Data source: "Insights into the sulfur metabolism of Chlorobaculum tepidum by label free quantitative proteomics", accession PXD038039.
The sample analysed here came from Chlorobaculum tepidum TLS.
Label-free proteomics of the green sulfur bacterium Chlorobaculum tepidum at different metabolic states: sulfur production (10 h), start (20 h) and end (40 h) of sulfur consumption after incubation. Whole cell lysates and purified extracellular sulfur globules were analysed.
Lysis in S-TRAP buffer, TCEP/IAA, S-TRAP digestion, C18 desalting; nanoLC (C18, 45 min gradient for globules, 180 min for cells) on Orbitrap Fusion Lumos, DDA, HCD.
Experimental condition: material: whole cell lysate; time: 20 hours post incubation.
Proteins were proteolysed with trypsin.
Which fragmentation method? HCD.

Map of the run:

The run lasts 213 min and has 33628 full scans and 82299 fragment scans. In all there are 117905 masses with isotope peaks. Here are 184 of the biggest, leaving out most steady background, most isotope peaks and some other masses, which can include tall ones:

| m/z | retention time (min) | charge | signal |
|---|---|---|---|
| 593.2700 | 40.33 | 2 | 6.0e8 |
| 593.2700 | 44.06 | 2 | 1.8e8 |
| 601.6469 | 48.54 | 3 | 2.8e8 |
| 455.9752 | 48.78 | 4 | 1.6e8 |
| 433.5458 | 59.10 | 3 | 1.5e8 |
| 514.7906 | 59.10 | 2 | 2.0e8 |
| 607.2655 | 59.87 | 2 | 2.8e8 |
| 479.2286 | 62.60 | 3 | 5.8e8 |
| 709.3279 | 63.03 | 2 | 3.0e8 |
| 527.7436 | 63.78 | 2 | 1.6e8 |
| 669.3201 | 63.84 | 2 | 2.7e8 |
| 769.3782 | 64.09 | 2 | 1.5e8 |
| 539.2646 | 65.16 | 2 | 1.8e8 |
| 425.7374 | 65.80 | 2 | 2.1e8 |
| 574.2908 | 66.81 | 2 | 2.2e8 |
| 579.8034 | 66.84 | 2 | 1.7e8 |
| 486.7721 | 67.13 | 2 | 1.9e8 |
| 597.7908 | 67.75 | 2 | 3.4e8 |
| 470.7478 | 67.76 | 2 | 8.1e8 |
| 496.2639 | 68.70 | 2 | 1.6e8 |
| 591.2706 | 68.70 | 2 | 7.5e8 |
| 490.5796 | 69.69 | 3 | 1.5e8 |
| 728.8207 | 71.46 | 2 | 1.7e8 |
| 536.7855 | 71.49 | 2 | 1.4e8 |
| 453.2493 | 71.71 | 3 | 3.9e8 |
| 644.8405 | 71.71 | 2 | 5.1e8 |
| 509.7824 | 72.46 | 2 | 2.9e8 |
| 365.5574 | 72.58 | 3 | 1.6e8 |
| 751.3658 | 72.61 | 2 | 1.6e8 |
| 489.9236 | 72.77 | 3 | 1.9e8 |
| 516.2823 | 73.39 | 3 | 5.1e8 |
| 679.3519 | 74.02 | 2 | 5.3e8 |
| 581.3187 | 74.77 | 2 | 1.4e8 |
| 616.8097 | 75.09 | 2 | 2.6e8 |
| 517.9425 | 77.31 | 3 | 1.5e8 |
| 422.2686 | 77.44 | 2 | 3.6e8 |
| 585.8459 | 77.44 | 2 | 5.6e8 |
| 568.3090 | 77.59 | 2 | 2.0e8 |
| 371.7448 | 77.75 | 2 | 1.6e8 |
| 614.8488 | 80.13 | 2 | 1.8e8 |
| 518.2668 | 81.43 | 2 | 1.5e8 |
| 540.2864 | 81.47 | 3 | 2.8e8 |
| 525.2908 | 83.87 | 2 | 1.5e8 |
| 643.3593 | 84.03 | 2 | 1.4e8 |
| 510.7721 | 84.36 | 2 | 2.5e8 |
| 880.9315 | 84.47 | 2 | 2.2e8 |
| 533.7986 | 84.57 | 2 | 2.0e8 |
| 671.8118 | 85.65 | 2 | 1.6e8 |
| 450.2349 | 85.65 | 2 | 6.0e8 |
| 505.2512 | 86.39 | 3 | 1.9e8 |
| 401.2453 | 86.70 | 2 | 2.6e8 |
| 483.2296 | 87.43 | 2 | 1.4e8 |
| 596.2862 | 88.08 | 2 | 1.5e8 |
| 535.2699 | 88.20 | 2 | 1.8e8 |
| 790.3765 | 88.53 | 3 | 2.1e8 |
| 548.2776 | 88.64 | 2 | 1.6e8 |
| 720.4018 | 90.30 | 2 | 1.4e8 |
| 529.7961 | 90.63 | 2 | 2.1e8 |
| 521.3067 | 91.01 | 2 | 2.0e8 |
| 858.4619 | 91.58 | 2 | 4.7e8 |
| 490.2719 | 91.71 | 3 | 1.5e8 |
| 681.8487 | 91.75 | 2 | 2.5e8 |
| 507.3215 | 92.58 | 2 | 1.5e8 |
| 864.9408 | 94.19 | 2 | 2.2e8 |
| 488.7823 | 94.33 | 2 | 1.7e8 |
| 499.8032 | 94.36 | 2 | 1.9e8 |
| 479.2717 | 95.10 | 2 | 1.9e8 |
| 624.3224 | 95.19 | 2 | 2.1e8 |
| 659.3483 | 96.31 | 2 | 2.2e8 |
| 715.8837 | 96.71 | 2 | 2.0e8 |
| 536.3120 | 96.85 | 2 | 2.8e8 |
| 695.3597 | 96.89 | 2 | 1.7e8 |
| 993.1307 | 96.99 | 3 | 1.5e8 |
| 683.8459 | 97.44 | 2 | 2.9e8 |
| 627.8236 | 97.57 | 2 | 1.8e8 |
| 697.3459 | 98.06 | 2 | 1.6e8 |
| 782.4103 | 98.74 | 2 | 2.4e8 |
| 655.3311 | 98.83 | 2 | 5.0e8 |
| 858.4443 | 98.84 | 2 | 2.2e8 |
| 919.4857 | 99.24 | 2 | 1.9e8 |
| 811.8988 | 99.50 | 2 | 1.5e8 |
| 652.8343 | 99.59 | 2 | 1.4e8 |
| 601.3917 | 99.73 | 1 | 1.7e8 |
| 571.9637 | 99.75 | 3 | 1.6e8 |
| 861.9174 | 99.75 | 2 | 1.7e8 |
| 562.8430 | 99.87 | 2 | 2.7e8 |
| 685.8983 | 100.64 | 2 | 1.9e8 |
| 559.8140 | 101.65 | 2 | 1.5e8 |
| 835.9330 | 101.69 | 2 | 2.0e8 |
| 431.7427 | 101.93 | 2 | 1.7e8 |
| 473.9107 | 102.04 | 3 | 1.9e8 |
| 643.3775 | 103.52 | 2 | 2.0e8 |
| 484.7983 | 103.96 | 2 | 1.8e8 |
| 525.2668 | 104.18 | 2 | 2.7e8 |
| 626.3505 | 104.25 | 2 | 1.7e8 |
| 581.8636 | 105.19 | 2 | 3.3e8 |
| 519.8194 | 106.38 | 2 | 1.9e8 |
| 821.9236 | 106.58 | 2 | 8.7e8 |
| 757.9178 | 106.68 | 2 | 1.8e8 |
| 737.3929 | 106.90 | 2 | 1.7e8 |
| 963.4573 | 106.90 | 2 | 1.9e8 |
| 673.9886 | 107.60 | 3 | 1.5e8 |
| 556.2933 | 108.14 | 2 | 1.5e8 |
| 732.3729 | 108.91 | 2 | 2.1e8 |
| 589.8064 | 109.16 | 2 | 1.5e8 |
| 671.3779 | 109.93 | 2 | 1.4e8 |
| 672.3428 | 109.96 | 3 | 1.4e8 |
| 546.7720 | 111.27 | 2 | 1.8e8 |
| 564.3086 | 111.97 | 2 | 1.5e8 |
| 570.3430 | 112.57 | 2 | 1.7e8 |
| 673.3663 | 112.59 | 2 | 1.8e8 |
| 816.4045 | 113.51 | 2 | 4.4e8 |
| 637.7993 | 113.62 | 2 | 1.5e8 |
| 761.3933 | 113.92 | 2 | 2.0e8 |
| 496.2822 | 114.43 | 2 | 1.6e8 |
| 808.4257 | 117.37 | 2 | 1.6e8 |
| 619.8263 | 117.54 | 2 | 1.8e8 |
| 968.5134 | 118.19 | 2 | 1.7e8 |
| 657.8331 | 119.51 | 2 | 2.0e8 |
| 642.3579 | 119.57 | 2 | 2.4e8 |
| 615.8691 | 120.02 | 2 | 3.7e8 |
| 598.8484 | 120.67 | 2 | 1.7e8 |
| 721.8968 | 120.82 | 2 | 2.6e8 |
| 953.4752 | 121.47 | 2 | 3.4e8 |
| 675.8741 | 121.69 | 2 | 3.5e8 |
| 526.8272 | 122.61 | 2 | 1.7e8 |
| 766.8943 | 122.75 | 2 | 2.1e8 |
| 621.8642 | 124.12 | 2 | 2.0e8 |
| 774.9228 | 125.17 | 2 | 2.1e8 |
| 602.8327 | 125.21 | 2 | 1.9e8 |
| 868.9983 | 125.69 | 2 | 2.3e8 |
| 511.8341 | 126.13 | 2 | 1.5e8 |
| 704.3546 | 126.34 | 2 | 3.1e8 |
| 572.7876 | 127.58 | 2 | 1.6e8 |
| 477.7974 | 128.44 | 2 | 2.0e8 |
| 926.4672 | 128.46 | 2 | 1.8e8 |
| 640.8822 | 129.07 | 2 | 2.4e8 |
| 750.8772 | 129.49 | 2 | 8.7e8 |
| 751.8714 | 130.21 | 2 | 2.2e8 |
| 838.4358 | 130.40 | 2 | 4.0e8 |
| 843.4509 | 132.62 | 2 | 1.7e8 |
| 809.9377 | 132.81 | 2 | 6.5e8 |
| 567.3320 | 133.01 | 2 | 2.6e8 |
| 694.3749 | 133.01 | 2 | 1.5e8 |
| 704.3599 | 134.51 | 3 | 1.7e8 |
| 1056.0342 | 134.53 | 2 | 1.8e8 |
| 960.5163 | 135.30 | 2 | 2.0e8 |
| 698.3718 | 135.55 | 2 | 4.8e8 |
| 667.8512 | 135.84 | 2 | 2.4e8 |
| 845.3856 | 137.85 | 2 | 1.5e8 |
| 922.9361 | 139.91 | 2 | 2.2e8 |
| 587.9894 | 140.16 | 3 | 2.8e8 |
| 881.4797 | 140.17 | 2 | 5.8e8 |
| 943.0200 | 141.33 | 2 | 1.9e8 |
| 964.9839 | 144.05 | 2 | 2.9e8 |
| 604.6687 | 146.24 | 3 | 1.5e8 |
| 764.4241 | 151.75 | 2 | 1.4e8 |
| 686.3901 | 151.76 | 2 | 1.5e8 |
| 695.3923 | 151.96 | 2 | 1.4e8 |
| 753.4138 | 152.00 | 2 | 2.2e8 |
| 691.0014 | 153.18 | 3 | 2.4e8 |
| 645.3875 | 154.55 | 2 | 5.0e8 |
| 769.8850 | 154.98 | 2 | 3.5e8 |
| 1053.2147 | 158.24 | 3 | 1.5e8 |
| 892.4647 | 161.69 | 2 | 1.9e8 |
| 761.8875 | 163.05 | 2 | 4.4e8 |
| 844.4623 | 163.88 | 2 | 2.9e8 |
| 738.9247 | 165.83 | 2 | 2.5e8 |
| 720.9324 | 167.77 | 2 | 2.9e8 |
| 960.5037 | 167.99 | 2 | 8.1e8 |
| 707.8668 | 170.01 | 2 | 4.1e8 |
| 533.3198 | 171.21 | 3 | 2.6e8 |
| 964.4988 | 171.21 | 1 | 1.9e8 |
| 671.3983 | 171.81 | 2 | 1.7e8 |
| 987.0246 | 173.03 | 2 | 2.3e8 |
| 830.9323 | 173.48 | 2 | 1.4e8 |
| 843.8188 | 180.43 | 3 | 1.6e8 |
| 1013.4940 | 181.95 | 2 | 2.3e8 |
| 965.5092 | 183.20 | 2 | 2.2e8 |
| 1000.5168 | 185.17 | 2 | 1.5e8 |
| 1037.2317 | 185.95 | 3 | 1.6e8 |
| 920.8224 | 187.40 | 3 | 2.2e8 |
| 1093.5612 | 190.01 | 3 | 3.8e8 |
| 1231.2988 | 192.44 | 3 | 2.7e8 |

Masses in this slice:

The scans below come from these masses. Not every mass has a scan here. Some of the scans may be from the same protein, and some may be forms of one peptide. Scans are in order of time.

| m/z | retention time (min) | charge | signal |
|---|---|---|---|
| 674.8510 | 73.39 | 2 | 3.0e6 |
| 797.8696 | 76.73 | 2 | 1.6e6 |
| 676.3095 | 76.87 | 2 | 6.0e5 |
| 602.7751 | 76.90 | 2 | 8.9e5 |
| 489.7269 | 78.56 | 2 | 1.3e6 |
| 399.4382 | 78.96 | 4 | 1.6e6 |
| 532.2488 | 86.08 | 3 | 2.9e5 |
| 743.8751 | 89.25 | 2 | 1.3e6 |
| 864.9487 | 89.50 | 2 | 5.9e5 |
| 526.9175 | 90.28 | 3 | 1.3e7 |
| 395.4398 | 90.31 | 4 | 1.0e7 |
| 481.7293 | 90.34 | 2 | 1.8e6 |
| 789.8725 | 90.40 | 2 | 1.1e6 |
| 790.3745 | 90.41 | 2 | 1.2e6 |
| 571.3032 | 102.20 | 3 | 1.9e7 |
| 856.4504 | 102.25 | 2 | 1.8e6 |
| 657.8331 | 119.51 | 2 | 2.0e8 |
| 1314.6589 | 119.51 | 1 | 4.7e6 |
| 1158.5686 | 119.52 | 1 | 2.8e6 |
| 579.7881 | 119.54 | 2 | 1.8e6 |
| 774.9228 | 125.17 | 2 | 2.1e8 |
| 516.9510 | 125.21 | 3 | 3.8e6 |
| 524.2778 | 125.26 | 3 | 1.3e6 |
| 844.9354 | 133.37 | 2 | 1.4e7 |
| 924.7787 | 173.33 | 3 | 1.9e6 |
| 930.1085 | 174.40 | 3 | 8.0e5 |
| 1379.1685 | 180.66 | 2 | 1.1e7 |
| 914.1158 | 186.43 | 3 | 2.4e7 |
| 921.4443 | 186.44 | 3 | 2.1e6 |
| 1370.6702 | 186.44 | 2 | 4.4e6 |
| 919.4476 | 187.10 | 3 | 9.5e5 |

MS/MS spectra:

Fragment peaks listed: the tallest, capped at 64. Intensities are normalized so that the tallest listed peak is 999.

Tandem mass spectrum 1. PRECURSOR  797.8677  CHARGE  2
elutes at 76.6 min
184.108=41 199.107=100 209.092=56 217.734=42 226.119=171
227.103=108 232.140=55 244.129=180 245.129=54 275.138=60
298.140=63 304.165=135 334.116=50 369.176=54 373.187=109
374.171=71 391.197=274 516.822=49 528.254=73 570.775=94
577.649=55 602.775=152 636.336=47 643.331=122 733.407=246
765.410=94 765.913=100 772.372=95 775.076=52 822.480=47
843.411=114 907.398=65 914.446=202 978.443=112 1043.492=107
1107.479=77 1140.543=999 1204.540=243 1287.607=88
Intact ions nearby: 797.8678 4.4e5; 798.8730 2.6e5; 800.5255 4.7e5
Proposed sequence: DKFPEAAEFHTM(ox)R 90%
Assigned peaks: 907.40 = y7; 978.44 = y8; 1107.48 = y9; 1204.54 = y10; 602.78 = y10²⁺; 244.13 = b2; 391.20 = b3; 643.33 = y5-CH4SO; 772.37 = y6-CH4SO; 843.41 = y7-CH4SO; 914.45 = y8-CH4SO; 1043.49 = y9-CH4SO; 1140.54 = y10-CH4SO; 570.78 = y10-CH4SO²⁺; 1287.61 = y11-CH4SO; 226.12 = b2-H2O; 227.10 = b2-NH3; 373.19 = b3-H2O; 374.17 = b3-NH3; 298.14 = internal PEA; 369.18 = internal PEAA

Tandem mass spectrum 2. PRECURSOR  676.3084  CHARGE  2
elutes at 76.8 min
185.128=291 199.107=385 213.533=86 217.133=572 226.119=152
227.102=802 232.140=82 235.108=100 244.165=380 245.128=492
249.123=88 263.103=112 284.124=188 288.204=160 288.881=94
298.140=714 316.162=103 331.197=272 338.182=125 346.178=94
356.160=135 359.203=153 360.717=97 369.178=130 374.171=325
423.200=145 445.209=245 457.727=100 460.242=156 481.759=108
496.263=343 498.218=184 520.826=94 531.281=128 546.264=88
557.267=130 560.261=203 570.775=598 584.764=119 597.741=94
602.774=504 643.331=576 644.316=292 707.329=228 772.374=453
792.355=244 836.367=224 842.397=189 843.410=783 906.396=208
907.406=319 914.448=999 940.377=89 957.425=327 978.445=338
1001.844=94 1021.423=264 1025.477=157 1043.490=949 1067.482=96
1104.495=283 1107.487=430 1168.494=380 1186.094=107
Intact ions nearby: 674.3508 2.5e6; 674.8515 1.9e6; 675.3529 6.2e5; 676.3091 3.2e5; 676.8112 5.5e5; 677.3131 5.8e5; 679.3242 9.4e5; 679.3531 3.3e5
Compared with scan 1, this peptide measures about 243.12 Da lighter. Shared peaks include that scan's y7, y8, y9 and y10²⁺.
Proposed sequence: FPEAAEFHTM(ox)R 99%
Assigned peaks: 423.20 = y3; 560.26 = y4; 707.33 = y5; 836.37 = y6; 907.41 = y7; 978.45 = y8; 1107.49 = y9; 602.77 = y10²⁺; 245.13 = b2; 374.17 = b3; 445.21 = b4; 792.36 = b7; 359.20 = y3-CH4SO; 496.26 = y4-CH4SO; 643.33 = y5-CH4SO; 772.37 = y6-CH4SO; 843.41 = y7-CH4SO; 914.45 = y8-CH4SO; 1043.49 = y9-CH4SO; 570.78 = y10-CH4SO²⁺; 356.16 = b3-H2O; 217.13 = a2; 346.18 = a3; 298.14 = internal PEA; 369.18 = internal PEAA; 498.22 = internal PEAAE
Apparently also in the isolation window: AIFDNM(ox)NAESPK [z=2] - 185.13 = b2; 244.17 = y2; 331.20 = y3; 460.24 = y4; 531.28 = y5; 906.40 = y8; 1021.42 = y9; 1168.49 = y10

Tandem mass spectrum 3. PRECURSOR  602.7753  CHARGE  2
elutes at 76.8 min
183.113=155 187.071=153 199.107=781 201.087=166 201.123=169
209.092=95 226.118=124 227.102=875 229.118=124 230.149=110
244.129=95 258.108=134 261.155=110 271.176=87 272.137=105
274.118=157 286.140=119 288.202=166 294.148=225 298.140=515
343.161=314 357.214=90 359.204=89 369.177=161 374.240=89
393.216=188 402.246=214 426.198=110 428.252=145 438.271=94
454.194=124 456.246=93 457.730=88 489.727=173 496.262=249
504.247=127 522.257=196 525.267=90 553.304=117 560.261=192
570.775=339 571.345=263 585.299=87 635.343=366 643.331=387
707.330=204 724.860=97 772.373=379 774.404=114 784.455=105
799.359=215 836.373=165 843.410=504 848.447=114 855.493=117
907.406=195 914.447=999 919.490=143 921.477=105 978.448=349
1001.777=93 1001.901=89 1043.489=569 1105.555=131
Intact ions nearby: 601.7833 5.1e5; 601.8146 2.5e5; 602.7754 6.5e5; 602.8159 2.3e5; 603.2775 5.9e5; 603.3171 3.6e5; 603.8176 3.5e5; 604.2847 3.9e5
Against scan 2, this peptide measures about 147.07 Da lighter. The two peak together, so the shorter may have broken off the longer in the ion source. The peaks in common include that scan's y4, y5, y6, y7 and y8. Moved by the same mass: scan 2's b3 to 227.10 (b2 here), b4 to 298.14 (b3 here).
Proposed sequence: PEAAEFHTM(ox)R 98%
Assigned peaks: 560.26 = y4; 707.33 = y5; 836.37 = y6; 907.41 = y7; 978.45 = y8; 489.73 = y8²⁺; 227.10 = b2; 298.14 = b3; 369.18 = b4; 359.20 = y3-CH4SO; 496.26 = y4-CH4SO; 643.33 = y5-CH4SO; 772.37 = y6-CH4SO; 843.41 = y7-CH4SO; 914.45 = y8-CH4SO; 457.73 = y8-CH4SO²⁺; 1043.49 = y9-CH4SO; 209.09 = b2-H2O; 199.11 = a2; 570.78 = prec-CH4SO²⁺

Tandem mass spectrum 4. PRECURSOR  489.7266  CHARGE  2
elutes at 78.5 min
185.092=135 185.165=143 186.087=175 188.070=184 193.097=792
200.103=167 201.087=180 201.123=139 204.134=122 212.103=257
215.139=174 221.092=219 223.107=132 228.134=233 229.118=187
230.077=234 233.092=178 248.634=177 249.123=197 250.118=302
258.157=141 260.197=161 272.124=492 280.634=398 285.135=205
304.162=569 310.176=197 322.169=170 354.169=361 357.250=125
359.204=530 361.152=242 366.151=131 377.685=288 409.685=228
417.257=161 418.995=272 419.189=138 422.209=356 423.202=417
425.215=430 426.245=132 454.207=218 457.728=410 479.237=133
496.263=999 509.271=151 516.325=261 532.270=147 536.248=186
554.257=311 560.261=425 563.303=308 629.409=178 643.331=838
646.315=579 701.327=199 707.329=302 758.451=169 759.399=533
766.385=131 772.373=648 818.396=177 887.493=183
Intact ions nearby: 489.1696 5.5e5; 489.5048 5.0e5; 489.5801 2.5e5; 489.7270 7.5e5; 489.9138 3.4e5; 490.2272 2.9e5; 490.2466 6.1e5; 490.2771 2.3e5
Relative to scan 2, the neutral mass is about 373.16 Da lighter. The peaks in common include scan 2's y3, y4 and y5. Shifted by that mass: scan 2's b7 to 419.19 (b4 here).
Proposed sequence: AAEFHTM(ox)R 95%
Assigned peaks: 423.20 = y3; 560.26 = y4; 280.63 = y4²⁺; 707.33 = y5; 354.17 = y5²⁺; 454.21 = y7²⁺; 272.12 = b3; 419.19 = b4; 258.16 = y2-CH4SO; 359.20 = y3-CH4SO; 496.26 = y4-CH4SO; 248.63 = y4-CH4SO²⁺; 643.33 = y5-CH4SO; 322.17 = y5-CH4SO²⁺; 772.37 = y6-CH4SO; 409.69 = y6-H2O²⁺; 422.21 = y7-CH4SO²⁺; 457.73 = prec-CH4SO²⁺

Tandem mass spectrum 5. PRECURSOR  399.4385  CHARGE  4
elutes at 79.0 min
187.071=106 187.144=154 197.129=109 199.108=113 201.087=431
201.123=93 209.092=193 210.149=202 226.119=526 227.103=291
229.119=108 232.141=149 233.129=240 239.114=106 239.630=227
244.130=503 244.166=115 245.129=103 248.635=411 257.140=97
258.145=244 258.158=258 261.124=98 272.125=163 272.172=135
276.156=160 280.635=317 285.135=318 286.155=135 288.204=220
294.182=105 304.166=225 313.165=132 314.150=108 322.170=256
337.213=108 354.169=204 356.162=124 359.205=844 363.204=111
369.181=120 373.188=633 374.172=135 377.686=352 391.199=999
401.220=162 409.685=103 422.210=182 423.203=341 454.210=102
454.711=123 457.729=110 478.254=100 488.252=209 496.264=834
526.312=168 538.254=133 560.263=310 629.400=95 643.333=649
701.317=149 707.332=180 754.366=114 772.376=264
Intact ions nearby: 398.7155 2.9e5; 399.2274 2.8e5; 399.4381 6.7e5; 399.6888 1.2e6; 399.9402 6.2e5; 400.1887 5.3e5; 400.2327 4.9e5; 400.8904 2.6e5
Against scan 2, this peptide measures about 243.12 Da heavier. The peaks in common include that scan's y3, y4 and y5. Shifted by that mass: scan 2's b2 to 488.25 (b4 here).
Proposed sequence: DKFPEAAEFHTM(ox)R 99%
Assigned peaks: 423.20 = y3; 560.26 = y4; 280.64 = y4²⁺; 707.33 = y5; 354.17 = y5²⁺; 454.21 = y7²⁺; 244.13 = b2; 391.20 = b3; 488.25 = b4; 258.16 = y2-CH4SO; 359.21 = y3-CH4SO; 496.26 = y4-CH4SO; 248.64 = y4-CH4SO²⁺; 272.13 = y4-NH3²⁺; 643.33 = y5-CH4SO; 322.17 = y5-CH4SO²⁺; 772.38 = y6-CH4SO; 409.69 = y6-H2O²⁺; 422.21 = y7-CH4SO²⁺; 226.12 = b2-H2O; 227.10 = b2-NH3; 373.19 = b3-H2O; 374.17 = b3-NH3; 363.20 = a3; 369.18 = internal PEAA

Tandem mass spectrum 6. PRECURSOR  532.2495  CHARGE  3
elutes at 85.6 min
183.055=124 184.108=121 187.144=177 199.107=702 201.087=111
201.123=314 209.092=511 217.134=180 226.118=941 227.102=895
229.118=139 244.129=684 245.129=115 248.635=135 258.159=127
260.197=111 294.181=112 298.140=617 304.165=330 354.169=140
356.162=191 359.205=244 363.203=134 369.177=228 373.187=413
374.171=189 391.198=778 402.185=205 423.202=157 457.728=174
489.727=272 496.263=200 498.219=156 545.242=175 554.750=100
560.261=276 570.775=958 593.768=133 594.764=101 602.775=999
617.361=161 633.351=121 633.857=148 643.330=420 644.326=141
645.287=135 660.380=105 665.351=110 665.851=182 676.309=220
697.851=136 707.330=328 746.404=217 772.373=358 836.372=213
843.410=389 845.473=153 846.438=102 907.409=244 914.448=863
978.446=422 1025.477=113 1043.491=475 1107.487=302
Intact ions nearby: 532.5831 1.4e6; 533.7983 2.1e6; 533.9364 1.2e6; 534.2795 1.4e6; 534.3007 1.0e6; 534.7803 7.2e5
The same neutral mass as scan 5, at another charge, but 7 min later. Recurring here: that scan's b2, b3, y3, y4, y5 and y5²⁺.
Proposed sequence: DKFPEAAEFHTM(ox)R 99%
Assigned peaks: 423.20 = y3; 560.26 = y4; 707.33 = y5; 354.17 = y5²⁺; 836.37 = y6; 907.41 = y7; 978.45 = y8; 489.73 = y8²⁺; 1107.49 = y9; 602.78 = y10²⁺; 402.19 = y10³⁺; 676.31 = y11²⁺; 244.13 = b2; 391.20 = b3; 359.21 = y3-CH4SO; 496.26 = y4-CH4SO; 643.33 = y5-CH4SO; 772.37 = y6-CH4SO; 843.41 = y7-CH4SO; 914.45 = y8-CH4SO; 457.73 = y8-CH4SO²⁺; 1043.49 = y9-CH4SO; 545.24 = y9-H2O²⁺; 570.78 = y10-CH4SO²⁺; 593.77 = y10-H2O²⁺; 226.12 = b2-H2O; 227.10 = b2-NH3; 373.19 = b3-H2O; 374.17 = b3-NH3; 363.20 = a3; 201.09 = internal EA; 217.13 = internal FP-CO; 245.13 = internal FP; 298.14 = internal PEA; 369.18 = internal PEAA; 498.22 = internal PEAAE; 645.29 = internal PEAAEF

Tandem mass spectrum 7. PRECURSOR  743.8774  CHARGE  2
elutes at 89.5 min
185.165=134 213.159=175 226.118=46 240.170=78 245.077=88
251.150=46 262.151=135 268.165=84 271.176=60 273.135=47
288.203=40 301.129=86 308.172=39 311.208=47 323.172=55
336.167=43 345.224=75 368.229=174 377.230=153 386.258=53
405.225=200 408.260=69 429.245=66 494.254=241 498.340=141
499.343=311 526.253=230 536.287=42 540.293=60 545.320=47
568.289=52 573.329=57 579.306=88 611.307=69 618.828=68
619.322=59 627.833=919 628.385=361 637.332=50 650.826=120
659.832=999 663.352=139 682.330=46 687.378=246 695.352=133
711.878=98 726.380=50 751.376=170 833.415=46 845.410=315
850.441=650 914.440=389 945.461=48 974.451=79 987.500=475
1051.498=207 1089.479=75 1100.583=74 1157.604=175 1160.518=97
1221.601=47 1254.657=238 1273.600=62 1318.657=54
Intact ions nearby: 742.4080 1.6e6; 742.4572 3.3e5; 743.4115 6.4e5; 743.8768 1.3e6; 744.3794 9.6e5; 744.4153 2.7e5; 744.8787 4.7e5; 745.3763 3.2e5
Proposed sequence: PAPGLHYNTTM(ox)LR 99%
Assigned peaks: 288.20 = y2; 536.29 = y4; 637.33 = y5; 751.38 = y6; 914.44 = y7; 1051.50 = y8; 526.25 = y8²⁺; 1221.60 = y10; 611.31 = y10²⁺; 1318.66 = y11; 659.83 = y11²⁺; 695.35 = y12²⁺; 323.17 = b4; 271.18 = y2-NH3; 619.32 = y5-H2O; 687.38 = y6-CH4SO; 850.44 = y7-CH4SO; 987.50 = y8-CH4SO; 494.25 = y8-CH4SO²⁺; 1100.58 = y9-CH4SO; 1157.60 = y10-CH4SO; 579.31 = y10-CH4SO²⁺; 1254.66 = y11-CH4SO; 627.83 = y11-CH4SO²⁺; 650.83 = y11-H2O²⁺; 663.35 = y12-CH4SO²⁺; 711.88 = prec-CH4SO²⁺; 226.12 = internal APG; 268.17 = internal PGL; 308.17 = internal GLH; 405.23 = internal PGLH; 568.29 = internal PGLHY; 682.33 = internal PGLHYN

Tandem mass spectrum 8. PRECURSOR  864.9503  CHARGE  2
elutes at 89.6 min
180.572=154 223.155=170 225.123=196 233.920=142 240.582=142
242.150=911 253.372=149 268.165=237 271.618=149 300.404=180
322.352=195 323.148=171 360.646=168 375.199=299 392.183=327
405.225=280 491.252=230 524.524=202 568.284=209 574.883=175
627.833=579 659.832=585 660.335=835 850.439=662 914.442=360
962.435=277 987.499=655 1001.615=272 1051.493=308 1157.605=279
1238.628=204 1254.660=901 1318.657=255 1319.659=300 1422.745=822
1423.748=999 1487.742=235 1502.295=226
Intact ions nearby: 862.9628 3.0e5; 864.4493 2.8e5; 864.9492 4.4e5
Proposed sequence: IQPAPGLHYNTTM(ox)LR with an M+1 precursor 90%
Assigned peaks: 914.44 = y7; 1051.49 = y8; 1318.66 = y11; 659.83 = y11²⁺; 242.15 = b2; 850.44 = y7-CH4SO; 987.50 = y8-CH4SO; 1157.61 = y10-CH4SO; 1254.66 = y11-CH4SO; 627.83 = y11-CH4SO²⁺; 1422.75 = y13-CH4SO; 225.12 = b2-NH3; 660.34 = y11²⁺ M+1; 1319.66 = y11 M+1; 1423.75 = y13-CH4SO M+1

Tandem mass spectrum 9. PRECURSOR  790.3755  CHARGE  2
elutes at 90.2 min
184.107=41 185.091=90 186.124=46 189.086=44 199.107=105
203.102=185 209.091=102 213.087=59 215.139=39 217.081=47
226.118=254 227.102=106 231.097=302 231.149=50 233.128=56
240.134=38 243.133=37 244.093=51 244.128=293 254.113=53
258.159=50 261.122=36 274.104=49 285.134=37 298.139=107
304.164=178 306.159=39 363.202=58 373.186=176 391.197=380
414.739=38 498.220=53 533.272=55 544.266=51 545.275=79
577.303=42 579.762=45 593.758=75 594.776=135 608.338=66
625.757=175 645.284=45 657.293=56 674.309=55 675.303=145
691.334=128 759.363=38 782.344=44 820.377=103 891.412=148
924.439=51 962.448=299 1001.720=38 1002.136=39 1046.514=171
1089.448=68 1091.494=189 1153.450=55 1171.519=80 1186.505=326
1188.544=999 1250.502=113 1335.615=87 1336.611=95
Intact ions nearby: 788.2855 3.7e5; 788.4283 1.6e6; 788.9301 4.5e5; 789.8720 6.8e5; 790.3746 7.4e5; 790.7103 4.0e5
Proposed sequence: DKFPEAAEFHTMR with an M+1 precursor 99%
Assigned peaks: 306.16 = y2; 544.27 = y4; 691.33 = y5; 820.38 = y6; 891.41 = y7; 962.45 = y8; 1091.49 = y9; 1188.54 = y10; 594.78 = y10²⁺; 1335.62 = y11; 244.13 = b2; 391.20 = b3; 759.36 = b7; 674.31 = y5-NH3; 1171.52 = y10-NH3; 226.12 = b2-H2O; 227.10 = b2-NH3; 373.19 = b3-H2O; 363.20 = a3; 285.13 = internal FH; 298.14 = internal PEA; 498.22 = internal PEAAE; 645.28 = internal PEAAEF; 1336.61 = y11 M+1

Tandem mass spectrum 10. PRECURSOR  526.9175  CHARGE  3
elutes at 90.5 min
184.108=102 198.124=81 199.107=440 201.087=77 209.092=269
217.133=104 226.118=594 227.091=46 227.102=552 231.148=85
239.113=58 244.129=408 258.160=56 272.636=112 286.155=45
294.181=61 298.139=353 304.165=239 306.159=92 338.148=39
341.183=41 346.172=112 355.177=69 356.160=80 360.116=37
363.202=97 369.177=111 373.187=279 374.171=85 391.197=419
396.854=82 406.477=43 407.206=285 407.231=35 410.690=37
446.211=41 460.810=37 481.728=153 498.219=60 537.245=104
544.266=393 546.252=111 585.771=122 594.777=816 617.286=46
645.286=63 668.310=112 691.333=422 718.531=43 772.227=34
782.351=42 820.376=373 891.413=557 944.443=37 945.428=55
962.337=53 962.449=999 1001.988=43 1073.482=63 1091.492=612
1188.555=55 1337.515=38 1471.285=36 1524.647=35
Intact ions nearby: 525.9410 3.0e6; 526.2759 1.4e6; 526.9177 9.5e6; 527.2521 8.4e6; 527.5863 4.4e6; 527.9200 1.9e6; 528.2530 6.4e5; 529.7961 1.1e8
Against scan 1, the neutral mass is about 15.99 Da lighter. Recurring here: scan 1's b2 and b3. Shifted by that mass, divided by the ion's charge: scan 1's y7 to 891.41, y8 to 962.45, y9 to 1091.49, y10 to 1188.56, y10²⁺ to 594.78.
Proposed sequence: DKFPEAAEFHTMR 99%
Assigned peaks: 306.16 = y2; 407.21 = y3; 544.27 = y4; 272.64 = y4²⁺; 691.33 = y5; 346.17 = y5²⁺; 820.38 = y6; 410.69 = y6²⁺; 891.41 = y7; 446.21 = y7²⁺; 962.45 = y8; 481.73 = y8²⁺; 1091.49 = y9; 546.25 = y9²⁺; 1188.56 = y10; 594.78 = y10²⁺; 396.85 = y10³⁺; 668.31 = y11²⁺; 244.13 = b2; 391.20 = b3; 617.29 = b5; 944.44 = y8-H2O; 945.43 = y8-NH3; 1073.48 = y9-H2O; 537.25 = y9-H2O²⁺; 585.77 = y10-H2O²⁺; 226.12 = b2-H2O; 227.10 = b2-NH3; 373.19 = b3-H2O; 374.17 = b3-NH3; 363.20 = a3; 201.09 = internal EA; 239.11 = internal HT; 298.14 = internal PEA; 369.18 = internal PEAA; 498.22 = internal PEAAE; 645.29 = internal PEAAEF

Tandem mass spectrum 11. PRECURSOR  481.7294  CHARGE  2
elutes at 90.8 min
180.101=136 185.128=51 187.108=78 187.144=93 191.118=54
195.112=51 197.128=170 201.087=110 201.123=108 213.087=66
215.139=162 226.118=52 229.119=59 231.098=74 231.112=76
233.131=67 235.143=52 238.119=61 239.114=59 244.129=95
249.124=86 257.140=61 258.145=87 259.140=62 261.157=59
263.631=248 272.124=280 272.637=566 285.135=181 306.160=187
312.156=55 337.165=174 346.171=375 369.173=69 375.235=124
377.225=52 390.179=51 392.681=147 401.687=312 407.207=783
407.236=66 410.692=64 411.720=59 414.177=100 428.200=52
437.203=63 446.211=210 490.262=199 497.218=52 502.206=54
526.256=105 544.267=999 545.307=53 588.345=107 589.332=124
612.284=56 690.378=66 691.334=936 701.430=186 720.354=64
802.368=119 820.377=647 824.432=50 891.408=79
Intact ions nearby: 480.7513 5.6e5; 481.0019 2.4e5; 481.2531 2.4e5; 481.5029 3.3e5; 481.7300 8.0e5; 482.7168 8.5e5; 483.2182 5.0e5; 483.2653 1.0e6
Compared with scan 4, the neutral mass is about 15.99 Da lighter. The peaks in common include scan 4's b3. Shifted by that mass, divided by the ion's charge: that scan's y3 to 407.21, y4 to 544.27, y4²⁺ to 272.64, y5 to 691.33, y5²⁺ to 346.17.
Proposed sequence: AAEFHTMR 99%
Assigned peaks: 306.16 = y2; 407.21 = y3; 544.27 = y4; 272.64 = y4²⁺; 691.33 = y5; 346.17 = y5²⁺; 820.38 = y6; 410.69 = y6²⁺; 891.41 = y7; 446.21 = y7²⁺; 272.12 = b3; 390.18 = y3-NH3; 526.26 = y4-H2O; 263.63 = y4-H2O²⁺; 337.17 = y5-H2O²⁺; 802.37 = y6-H2O; 401.69 = y6-H2O²⁺; 437.20 = y7-H2O²⁺; 244.13 = a3; 201.09 = internal AE; 239.11 = internal HT; 257.14 = internal FH-CO; 285.14 = internal FH; 414.18 = internal EFH

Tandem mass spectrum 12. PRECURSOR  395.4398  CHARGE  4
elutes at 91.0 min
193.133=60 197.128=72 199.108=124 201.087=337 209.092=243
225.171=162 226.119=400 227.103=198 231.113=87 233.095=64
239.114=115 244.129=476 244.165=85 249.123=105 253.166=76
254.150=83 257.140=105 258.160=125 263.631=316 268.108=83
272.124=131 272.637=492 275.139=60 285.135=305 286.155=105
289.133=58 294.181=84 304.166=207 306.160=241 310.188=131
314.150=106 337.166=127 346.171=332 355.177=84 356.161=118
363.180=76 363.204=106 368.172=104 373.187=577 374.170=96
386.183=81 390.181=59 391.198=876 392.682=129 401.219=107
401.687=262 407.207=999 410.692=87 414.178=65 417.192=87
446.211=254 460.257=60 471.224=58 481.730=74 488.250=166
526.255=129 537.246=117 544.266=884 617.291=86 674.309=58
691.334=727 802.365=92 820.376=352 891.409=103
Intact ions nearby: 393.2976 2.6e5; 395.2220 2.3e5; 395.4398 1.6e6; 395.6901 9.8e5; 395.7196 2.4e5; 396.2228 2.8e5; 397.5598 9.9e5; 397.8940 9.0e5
The same neutral mass as scan 10, in a different charge state. The peaks in common include scan 10's y4²⁺, y5, y5²⁺, y6, y6²⁺, y7, y7²⁺ and y8²⁺.
Proposed sequence: DKFPEAAEFHTMR 99%
Assigned peaks: 306.16 = y2; 407.21 = y3; 544.27 = y4; 272.64 = y4²⁺; 691.33 = y5; 346.17 = y5²⁺; 820.38 = y6; 410.69 = y6²⁺; 891.41 = y7; 446.21 = y7²⁺; 481.73 = y8²⁺; 244.13 = b2; 391.20 = b3; 488.25 = b4; 617.29 = b5; 289.13 = y2-NH3; 390.18 = y3-NH3; 526.26 = y4-H2O; 263.63 = y4-H2O²⁺; 674.31 = y5-NH3; 337.17 = y5-H2O²⁺; 802.37 = y6-H2O; 401.69 = y6-H2O²⁺; 537.25 = y9-H2O²⁺; 226.12 = b2-H2O; 227.10 = b2-NH3; 373.19 = b3-H2O; 374.17 = b3-NH3; 471.22 = b4-NH3; 363.20 = a3; 460.26 = a4; 201.09 = internal EA; 233.10 = internal TM; 239.11 = internal HT; 257.14 = internal FH-CO; 272.12 = internal EAA; 285.14 = internal FH; 368.17 = internal FHT-H2O; 386.18 = internal FHT; 414.18 = internal EFH

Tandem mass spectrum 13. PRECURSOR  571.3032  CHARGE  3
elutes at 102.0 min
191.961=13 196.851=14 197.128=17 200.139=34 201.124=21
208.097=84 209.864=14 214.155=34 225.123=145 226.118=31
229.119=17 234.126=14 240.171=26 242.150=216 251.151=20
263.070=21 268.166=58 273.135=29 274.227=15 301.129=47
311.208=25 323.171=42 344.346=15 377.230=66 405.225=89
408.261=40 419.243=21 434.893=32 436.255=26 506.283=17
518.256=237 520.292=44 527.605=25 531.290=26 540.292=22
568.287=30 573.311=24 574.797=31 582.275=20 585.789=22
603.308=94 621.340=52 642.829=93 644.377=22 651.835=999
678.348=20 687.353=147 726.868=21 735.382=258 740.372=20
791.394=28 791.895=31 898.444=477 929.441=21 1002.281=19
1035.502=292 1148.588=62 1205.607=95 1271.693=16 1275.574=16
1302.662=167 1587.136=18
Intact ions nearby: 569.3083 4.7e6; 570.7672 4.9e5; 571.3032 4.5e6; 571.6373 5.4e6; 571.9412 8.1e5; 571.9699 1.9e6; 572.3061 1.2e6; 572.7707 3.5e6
Proposed sequence: IQPAPGLHYNTTMLR 99%
Assigned peaks: 419.24 = y3; 520.29 = y4; 621.34 = y5; 735.38 = y6; 898.44 = y7; 1035.50 = y8; 518.26 = y8²⁺; 1148.59 = y9; 574.80 = y9²⁺; 1205.61 = y10; 603.31 = y10²⁺; 1302.66 = y11; 651.84 = y11²⁺; 687.35 = y12²⁺; 242.15 = b2; 642.83 = y11-H2O²⁺; 678.35 = y12-H2O²⁺; 726.87 = y13-H2O²⁺; 791.39 = y14-NH3²⁺; 225.12 = b2-NH3; 214.16 = a2; 311.21 = a3; 226.12 = internal QP; 251.15 = internal LH; 268.17 = internal PGL; 273.14 = internal HY-CO; 301.13 = internal HY; 323.17 = internal PAPG; 405.23 = internal PGLH; 436.26 = internal PAPGL; 568.29 = internal PGLHY; 573.31 = internal PAPGLH; 791.90 = y14-NH3²⁺ M+1

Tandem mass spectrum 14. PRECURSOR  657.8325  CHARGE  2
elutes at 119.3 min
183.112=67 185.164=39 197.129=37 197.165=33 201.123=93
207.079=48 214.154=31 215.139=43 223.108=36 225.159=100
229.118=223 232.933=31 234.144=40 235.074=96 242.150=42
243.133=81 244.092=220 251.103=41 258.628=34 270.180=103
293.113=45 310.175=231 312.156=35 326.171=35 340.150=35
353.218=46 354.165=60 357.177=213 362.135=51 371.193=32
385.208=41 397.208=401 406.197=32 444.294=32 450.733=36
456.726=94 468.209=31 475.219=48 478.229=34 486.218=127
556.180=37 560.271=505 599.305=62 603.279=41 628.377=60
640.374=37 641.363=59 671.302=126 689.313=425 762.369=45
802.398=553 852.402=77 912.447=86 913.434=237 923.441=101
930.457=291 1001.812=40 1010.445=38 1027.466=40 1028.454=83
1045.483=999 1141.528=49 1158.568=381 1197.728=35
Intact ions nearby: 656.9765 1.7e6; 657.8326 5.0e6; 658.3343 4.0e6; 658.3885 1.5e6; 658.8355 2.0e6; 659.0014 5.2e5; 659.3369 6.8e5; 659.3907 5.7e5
Proposed sequence: GVLDQLEYSYK 99%
Assigned peaks: 310.18 = y2; 397.21 = y3; 560.27 = y4; 689.31 = y5; 802.40 = y6; 930.46 = y7; 1045.48 = y8; 1158.57 = y9; 270.18 = b3; 385.21 = b4; 671.30 = y5-H2O; 912.45 = y7-H2O; 913.43 = y7-NH3; 456.73 = y7-H2O²⁺; 1027.47 = y8-H2O; 1028.45 = y8-NH3; 201.12 = internal LD-CO; 214.15 = internal QL-CO; 215.14 = internal LE-CO; 223.11 = internal YS-CO; 229.12 = internal LD; 242.15 = internal QL; 243.13 = internal LE; 244.09 = internal DQ; 251.10 = internal YS; 293.11 = internal EY; 357.18 = internal LDQ; 371.19 = internal QLE; 406.20 = internal LEY; 486.22 = internal DQLE

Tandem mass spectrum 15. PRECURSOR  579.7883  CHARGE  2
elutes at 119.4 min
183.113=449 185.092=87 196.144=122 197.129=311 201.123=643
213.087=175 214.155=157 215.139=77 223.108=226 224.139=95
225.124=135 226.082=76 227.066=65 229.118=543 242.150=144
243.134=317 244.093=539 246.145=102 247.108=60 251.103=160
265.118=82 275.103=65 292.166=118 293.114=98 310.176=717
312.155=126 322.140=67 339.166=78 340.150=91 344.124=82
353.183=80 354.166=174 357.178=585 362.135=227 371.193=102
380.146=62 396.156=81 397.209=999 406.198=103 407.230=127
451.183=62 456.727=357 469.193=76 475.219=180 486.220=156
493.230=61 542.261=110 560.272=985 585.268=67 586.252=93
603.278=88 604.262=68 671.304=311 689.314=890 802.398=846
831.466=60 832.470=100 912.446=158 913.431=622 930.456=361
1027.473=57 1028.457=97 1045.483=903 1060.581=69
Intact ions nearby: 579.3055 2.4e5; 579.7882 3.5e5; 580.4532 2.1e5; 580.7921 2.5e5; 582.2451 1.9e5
Against scan 14, this peptide measures about 156.09 Da lighter. The two peak together, so the shorter may have broken off the longer in the ion source. Shared peaks include scan 14's y2, y3, y4, y5, y6, y7 and y8. Moved by the same mass: that scan's b4 to 229.12 (b2 here).
Proposed sequence: LDQLEYSYK 99%
Assigned peaks: 310.18 = y2; 397.21 = y3; 560.27 = y4; 689.31 = y5; 802.40 = y6; 930.46 = y7; 1045.48 = y8; 229.12 = b2; 357.18 = b3; 292.17 = y2-H2O; 542.26 = y4-H2O; 671.30 = y5-H2O; 912.45 = y7-H2O; 913.43 = y7-NH3; 456.73 = y7-H2O²⁺; 1027.47 = y8-H2O; 1028.46 = y8-NH3; 339.17 = b3-H2O; 340.15 = b3-NH3; 201.12 = a2; 214.16 = internal QL-CO; 215.14 = internal LE-CO; 223.11 = internal YS-CO; 225.12 = internal LE-H2O; 242.15 = internal QL; 243.13 = internal LE; 244.09 = internal DQ; 251.10 = internal YS; 265.12 = internal EY-CO; 275.10 = internal EY-H2O; 293.11 = internal EY; 353.18 = internal QLE-H2O; 362.14 = internal EYS-H2O; 371.19 = internal QLE; 380.15 = internal EYS; 406.20 = internal LEY; 486.22 = internal DQLE; 493.23 = internal LEYS

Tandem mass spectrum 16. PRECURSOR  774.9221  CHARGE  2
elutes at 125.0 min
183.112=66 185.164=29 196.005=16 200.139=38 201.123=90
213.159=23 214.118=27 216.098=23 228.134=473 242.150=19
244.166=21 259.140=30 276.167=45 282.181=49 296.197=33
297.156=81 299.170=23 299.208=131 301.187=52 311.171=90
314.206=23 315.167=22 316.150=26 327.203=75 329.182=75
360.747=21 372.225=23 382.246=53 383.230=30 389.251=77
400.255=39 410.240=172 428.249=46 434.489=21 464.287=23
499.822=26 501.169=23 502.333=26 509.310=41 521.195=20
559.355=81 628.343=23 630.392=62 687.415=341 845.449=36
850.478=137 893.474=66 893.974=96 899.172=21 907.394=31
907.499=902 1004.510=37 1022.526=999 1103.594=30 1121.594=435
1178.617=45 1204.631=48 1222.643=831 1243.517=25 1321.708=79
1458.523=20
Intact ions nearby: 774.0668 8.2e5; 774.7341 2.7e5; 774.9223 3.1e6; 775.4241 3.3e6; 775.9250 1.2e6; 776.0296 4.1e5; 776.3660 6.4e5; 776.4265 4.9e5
Proposed sequence: GGLVTVDGYGAGIITR 99%
Assigned peaks: 276.17 = y2; 389.25 = y3; 502.33 = y4; 559.36 = y5; 630.39 = y6; 687.42 = y7; 850.48 = y8; 907.50 = y9; 1022.53 = y10; 1121.59 = y11; 1222.64 = y12; 1321.71 = y13; 228.13 = b3; 327.20 = b4; 428.25 = b5; 259.14 = y2-NH3; 372.23 = y3-NH3; 1004.51 = y10-H2O; 1204.63 = y12-H2O; 410.24 = b5-H2O; 509.31 = b6-H2O; 200.14 = a3; 299.21 = a4; 400.26 = a5; 183.11 = internal VT-H2O; 185.16 = internal LV-CO; 201.12 = internal VT; 213.16 = internal LV; 242.15 = internal AGI; 296.20 = internal LVT-H2O; 299.17 = internal GAGI; 314.21 = internal LVT; 316.15 = internal TVD

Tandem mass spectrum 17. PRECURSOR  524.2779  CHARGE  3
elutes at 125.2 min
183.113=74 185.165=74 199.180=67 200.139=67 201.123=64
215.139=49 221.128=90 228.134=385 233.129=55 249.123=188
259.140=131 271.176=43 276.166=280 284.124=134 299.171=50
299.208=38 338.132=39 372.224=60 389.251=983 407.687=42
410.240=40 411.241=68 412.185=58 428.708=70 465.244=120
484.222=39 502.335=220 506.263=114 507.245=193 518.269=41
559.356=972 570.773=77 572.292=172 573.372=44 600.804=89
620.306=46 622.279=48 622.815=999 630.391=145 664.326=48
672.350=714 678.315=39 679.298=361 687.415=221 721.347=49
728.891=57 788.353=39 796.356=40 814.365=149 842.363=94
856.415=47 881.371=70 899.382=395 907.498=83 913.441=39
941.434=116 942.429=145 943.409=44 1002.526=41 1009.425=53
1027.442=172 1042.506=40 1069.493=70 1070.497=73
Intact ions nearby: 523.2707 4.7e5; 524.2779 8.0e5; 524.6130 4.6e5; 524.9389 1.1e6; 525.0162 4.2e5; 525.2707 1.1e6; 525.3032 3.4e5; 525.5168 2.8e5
Compared with scan 16, this peptide measures about 21.98 Da heavier. The peaks in common include scan 16's b3, y2, y3, y4, y5, y6, y7 and y9.
Proposed sequence: GGLVTVDGYGAGIITR with a sodium ion in place of a proton (+21.982 Da) (unlocalised) 90%
Assigned peaks: 276.17 = y2; 389.25 = y3; 502.34 = y4; 559.36 = y5; 630.39 = y6; 687.42 = y7; 907.50 = y9; 572.29 = y11²⁺; 622.82 = y12²⁺; 672.35 = y13²⁺; 728.89 = y14²⁺; 228.13 = b3; 664.33 = b7; 721.35 = b8; 941.43 = b10; 1069.49 = b12; 259.14 = y2-NH3; 372.22 = y3-NH3; 271.18 = y5-H2O²⁺; 410.24 = b5-H2O; 200.14 = a3; 913.44 = a10; 518.27 = prec-H2O³⁺; 183.11 = internal VT-H2O; 201.12 = internal VT; 215.14 = internal IT; 299.17 = internal GAGI; 338.13 = internal TVD(na); 1070.50 = b12 M+1

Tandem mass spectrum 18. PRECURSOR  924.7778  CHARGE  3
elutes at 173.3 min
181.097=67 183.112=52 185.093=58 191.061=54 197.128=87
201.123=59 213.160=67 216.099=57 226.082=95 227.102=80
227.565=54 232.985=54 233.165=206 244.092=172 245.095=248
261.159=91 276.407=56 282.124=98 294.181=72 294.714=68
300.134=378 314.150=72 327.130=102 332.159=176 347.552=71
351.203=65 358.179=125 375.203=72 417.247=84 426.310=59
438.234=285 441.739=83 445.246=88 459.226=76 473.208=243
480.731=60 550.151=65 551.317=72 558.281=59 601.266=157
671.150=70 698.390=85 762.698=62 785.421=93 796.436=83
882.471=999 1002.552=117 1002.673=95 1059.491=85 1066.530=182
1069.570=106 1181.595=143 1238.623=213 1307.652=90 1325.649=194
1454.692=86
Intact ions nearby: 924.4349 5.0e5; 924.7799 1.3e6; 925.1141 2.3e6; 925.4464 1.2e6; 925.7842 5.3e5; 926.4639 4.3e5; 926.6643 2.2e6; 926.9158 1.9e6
Proposed sequence: FLNETPM(ox)LDQLESGPW(ox)PSFISGFK 70%
Assigned peaks: 294.18 = y2; 351.20 = y3; 438.23 = y4; 551.32 = y5; 698.39 = y6; 785.42 = y7; 882.47 = y8; 441.74 = y8²⁺; 1181.60 = y10; 1238.62 = y11; 1325.65 = y12; 1454.69 = y13; 261.16 = b2; 375.20 = b3; 1066.53 = y9-H2O; 1307.65 = y12-H2O; 358.18 = b3-NH3; 1059.49 = b9-H2O; 233.17 = a2; 183.11 = internal IS-H2O; 185.09 = internal PS; 201.12 = internal IS; 216.10 = internal NE-CO; 226.08 = internal NE-H2O; 244.09 = internal NE; 245.10 = internal PM(ox); 300.13 = internal PW(ox); 314.15 = internal PSF-H2O; 332.16 = internal PSF; 445.25 = internal PSFI; 459.23 = internal TPM(ox)L; 473.21 = internal PM(ox)LD; 601.27 = internal PM(ox)LDQ

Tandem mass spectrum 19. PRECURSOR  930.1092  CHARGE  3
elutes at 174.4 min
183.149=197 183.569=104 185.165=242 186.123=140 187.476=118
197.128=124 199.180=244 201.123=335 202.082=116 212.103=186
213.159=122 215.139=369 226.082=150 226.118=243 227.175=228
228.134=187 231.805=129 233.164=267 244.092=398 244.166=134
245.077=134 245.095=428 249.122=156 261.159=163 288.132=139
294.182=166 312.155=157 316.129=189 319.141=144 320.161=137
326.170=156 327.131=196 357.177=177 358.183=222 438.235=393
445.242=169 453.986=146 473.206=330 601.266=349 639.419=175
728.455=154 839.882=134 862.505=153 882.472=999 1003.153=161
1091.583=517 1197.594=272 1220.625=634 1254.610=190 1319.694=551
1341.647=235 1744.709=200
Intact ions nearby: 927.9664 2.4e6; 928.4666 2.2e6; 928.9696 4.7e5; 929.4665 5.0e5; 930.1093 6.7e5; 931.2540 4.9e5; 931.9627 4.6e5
Proposed sequence: FLNETPM(ox)LDQLESGPW(diox)PSFISGFK 40%
Assigned peaks: 294.18 = y2; 438.24 = y4; 882.47 = y8; 1197.59 = y10; 1254.61 = y11; 1341.65 = y12; 261.16 = b2; 233.16 = a2; 357.18 = internal LNE; 445.24 = internal PSFI; 473.21 = internal PM(ox)LD; 601.27 = internal PM(ox)LDQ

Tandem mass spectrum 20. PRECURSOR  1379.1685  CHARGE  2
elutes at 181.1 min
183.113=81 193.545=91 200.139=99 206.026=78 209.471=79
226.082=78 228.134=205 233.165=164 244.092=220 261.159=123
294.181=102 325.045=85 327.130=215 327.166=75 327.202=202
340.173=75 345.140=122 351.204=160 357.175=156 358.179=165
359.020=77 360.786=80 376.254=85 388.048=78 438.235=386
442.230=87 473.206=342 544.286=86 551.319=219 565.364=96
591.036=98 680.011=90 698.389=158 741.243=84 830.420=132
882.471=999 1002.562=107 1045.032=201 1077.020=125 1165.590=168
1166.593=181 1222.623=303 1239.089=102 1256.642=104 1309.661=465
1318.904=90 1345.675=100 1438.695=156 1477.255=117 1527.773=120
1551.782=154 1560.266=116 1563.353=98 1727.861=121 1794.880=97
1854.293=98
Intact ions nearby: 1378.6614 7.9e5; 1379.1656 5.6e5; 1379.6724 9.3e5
Proposed sequence: FLNETPM(ox)LDQLESGPWPSFISGFK with an M+1 precursor 95%
Assigned peaks: 294.18 = y2; 351.20 = y3; 438.24 = y4; 551.32 = y5; 698.39 = y6; 882.47 = y8; 1222.62 = y11; 1309.66 = y12; 1438.70 = y13; 1551.78 = y14; 1794.88 = y16; 261.16 = b2; 358.18 = b3-NH3; 233.17 = a2; 200.14 = internal LN-CO; 226.08 = internal NE-H2O; 228.13 = internal LN; 244.09 = internal NE; 327.13 = internal NET-H2O; 345.14 = internal NET; 357.18 = internal LNE; 473.21 = internal PM(ox)LD

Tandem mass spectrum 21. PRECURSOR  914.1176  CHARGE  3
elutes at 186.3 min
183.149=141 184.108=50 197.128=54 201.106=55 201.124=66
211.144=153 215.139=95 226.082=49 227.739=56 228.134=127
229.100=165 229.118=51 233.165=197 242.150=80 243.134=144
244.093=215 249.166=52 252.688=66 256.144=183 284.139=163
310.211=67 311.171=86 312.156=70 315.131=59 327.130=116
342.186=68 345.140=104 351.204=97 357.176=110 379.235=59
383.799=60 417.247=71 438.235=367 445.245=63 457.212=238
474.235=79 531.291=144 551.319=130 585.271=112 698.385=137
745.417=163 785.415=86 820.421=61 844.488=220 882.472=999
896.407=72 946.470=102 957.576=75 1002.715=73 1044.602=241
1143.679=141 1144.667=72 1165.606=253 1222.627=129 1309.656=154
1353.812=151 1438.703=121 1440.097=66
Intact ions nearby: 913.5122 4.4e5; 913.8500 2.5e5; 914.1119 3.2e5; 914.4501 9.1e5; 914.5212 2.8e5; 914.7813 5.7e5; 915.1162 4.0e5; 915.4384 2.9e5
Proposed sequence: FLNETPMLDQLESGPWPSFISGFK 90%
Assigned peaks: 351.20 = y3; 438.24 = y4; 551.32 = y5; 698.39 = y6; 785.42 = y7; 882.47 = y8; 1165.61 = y10; 1222.63 = y11; 1309.66 = y12; 1438.70 = y13; 946.47 = b8; 233.17 = a2; 327.13 = internal NET-H2O; 342.19 = internal PML; 345.14 = internal NET; 357.18 = internal LNE; 445.25 = internal PSFI; 457.21 = internal PMLD; 585.27 = internal PMLDQ

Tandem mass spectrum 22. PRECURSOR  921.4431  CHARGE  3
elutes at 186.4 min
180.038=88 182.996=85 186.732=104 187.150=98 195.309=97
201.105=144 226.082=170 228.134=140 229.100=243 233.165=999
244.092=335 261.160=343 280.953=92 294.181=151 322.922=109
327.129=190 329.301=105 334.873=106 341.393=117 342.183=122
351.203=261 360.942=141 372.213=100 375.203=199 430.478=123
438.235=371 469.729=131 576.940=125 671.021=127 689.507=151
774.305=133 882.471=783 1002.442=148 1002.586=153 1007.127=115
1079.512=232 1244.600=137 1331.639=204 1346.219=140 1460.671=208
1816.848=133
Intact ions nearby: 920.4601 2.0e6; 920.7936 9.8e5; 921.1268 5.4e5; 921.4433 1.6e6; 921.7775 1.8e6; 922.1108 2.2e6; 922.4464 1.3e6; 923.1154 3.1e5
Proposed sequence: unknown

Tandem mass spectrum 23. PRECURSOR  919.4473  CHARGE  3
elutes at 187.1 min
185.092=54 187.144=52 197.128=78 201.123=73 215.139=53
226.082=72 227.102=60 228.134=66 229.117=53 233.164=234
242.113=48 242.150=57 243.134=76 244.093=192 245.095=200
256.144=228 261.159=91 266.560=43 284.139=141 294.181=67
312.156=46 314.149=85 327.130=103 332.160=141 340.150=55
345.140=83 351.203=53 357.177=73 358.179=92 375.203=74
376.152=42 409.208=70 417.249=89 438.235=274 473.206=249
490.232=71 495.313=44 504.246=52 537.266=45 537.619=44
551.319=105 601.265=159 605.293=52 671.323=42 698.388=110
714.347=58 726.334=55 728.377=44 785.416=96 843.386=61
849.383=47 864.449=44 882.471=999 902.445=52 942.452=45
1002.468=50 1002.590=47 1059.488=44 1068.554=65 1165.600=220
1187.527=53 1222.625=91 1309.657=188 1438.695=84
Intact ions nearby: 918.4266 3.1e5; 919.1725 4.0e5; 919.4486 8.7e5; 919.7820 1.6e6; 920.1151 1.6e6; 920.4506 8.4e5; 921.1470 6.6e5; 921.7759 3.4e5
Against scan 21, the neutral mass is about 15.99 Da heavier. Shared peaks include scan 21's y5, y6, y7, y8, y10, y11, y12 and y13.
Proposed sequence: FLNETPM(ox)LDQLESGPWPSFISGFK 99%
Assigned peaks: 294.18 = y2; 351.20 = y3; 438.24 = y4; 551.32 = y5; 698.39 = y6; 785.42 = y7; 882.47 = y8; 1068.55 = y9; 1165.60 = y10; 1222.63 = y11; 1309.66 = y12; 1438.70 = y13; 261.16 = b2; 375.20 = b3; 504.25 = b4; 605.29 = b5; 849.38 = b7; 358.18 = b3-NH3; 1059.49 = b9-H2O; 233.16 = a2; 185.09 = internal PS; 201.12 = internal IS; 215.14 = internal LE-CO; 226.08 = internal NE-H2O; 228.13 = internal LN; 229.12 = internal LD; 242.11 = internal SGP; 242.15 = internal QL; 243.13 = internal LE; 244.09 = internal NE; 245.10 = internal PM(ox); 256.14 = internal PW-CO; 284.14 = internal PW; 314.15 = internal PSF-H2O; 327.13 = internal NET-H2O; 332.16 = internal PSF; 345.14 = internal NET; 357.18 = internal LNE; 376.15 = internal M(ox)LD; 473.21 = internal PM(ox)LD; 601.27 = internal PM(ox)LDQ; 714.35 = internal PM(ox)LDQL; 728.38 = internal PWPSFI

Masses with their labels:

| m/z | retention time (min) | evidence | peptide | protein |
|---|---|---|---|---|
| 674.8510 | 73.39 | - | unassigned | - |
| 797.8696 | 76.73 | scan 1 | DKFPEAAEFHTM(ox)R | dsrA-1 |
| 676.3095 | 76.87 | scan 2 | FPEAAEFHTM(ox)R | dsrA-1 |
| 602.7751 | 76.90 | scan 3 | PEAAEFHTM(ox)R | dsrA-1 |
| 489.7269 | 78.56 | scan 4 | AAEFHTM(ox)R | dsrA-1 |
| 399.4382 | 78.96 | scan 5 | DKFPEAAEFHTM(ox)R | dsrA-1 |
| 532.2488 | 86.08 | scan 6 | DKFPEAAEFHTM(ox)R | dsrA-1 |
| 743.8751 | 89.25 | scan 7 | PAPGLHYNTTM(ox)LR | dsrA-1 |
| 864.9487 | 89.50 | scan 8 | IQPAPGLHYNTTM(ox)LR with an M+1 precursor | dsrA-1 |
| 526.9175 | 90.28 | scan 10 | DKFPEAAEFHTMR | dsrA-1 |
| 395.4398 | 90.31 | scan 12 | DKFPEAAEFHTMR | dsrA-1 |
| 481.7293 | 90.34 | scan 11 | AAEFHTMR | dsrA-1 |
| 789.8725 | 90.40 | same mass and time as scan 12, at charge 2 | DKFPEAAEFHTMR | dsrA-1 |
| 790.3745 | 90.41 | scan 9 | DKFPEAAEFHTMR with an M+1 precursor | dsrA-1 |
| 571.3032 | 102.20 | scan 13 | IQPAPGLHYNTTMLR | dsrA-1 |
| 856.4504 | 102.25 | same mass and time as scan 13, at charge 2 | IQPAPGLHYNTTMLR | dsrA-1 |
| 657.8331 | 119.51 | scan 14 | GVLDQLEYSYK | dsrA-1 |
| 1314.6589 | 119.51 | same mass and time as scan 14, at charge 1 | GVLDQLEYSYK | dsrA-1 |
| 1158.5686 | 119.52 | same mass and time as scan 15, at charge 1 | LDQLEYSYK | dsrA-1 |
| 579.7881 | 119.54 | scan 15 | LDQLEYSYK | dsrA-1 |
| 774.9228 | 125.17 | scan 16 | GGLVTVDGYGAGIITR | dsrA-1 |
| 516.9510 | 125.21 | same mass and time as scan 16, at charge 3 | GGLVTVDGYGAGIITR | dsrA-1 |
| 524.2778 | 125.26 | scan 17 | GGLVTVDGYGAGIITR and a sodium ion in place of a proton (+21.982 Da), position not fixed by the fragments | dsrA-1 |
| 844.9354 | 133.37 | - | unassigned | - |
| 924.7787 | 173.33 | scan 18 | FLNETPM(ox)LDQLESGPW(ox)PSFISGFK (uncertain) | dsrA-1, if the peptide is right |
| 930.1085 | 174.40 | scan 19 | FLNETPM(ox)LDQLESGPW(diox)PSFISGFK (only a guess) | dsrA-1, if the peptide is right |
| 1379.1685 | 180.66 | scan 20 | FLNETPM(ox)LDQLESGPWPSFISGFK with an M+1 precursor | dsrA-1 |
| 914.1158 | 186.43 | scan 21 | FLNETPMLDQLESGPWPSFISGFK | dsrA-1 |
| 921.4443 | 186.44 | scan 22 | unassigned | - |
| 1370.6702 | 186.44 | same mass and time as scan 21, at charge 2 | FLNETPMLDQLESGPWPSFISGFK | dsrA-1 |
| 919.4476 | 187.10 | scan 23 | FLNETPM(ox)LDQLESGPWPSFISGFK | dsrA-1 |

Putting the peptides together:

- Scans 1, 2, 3, 4, 5, 6, 7, 8, 9, 10, 11, 12, 13, 14, 15, 16, 17, 20, 21 and 23: 10 peptides of Sulfite reductase, dissimilatory-type, alpha subunit (dsrA-1, Q8K5E9). These scans cover residues 25-48, 61-71, 79-94 and 100-127 of its 416 residues. Scans 18 and 19 may belong here too.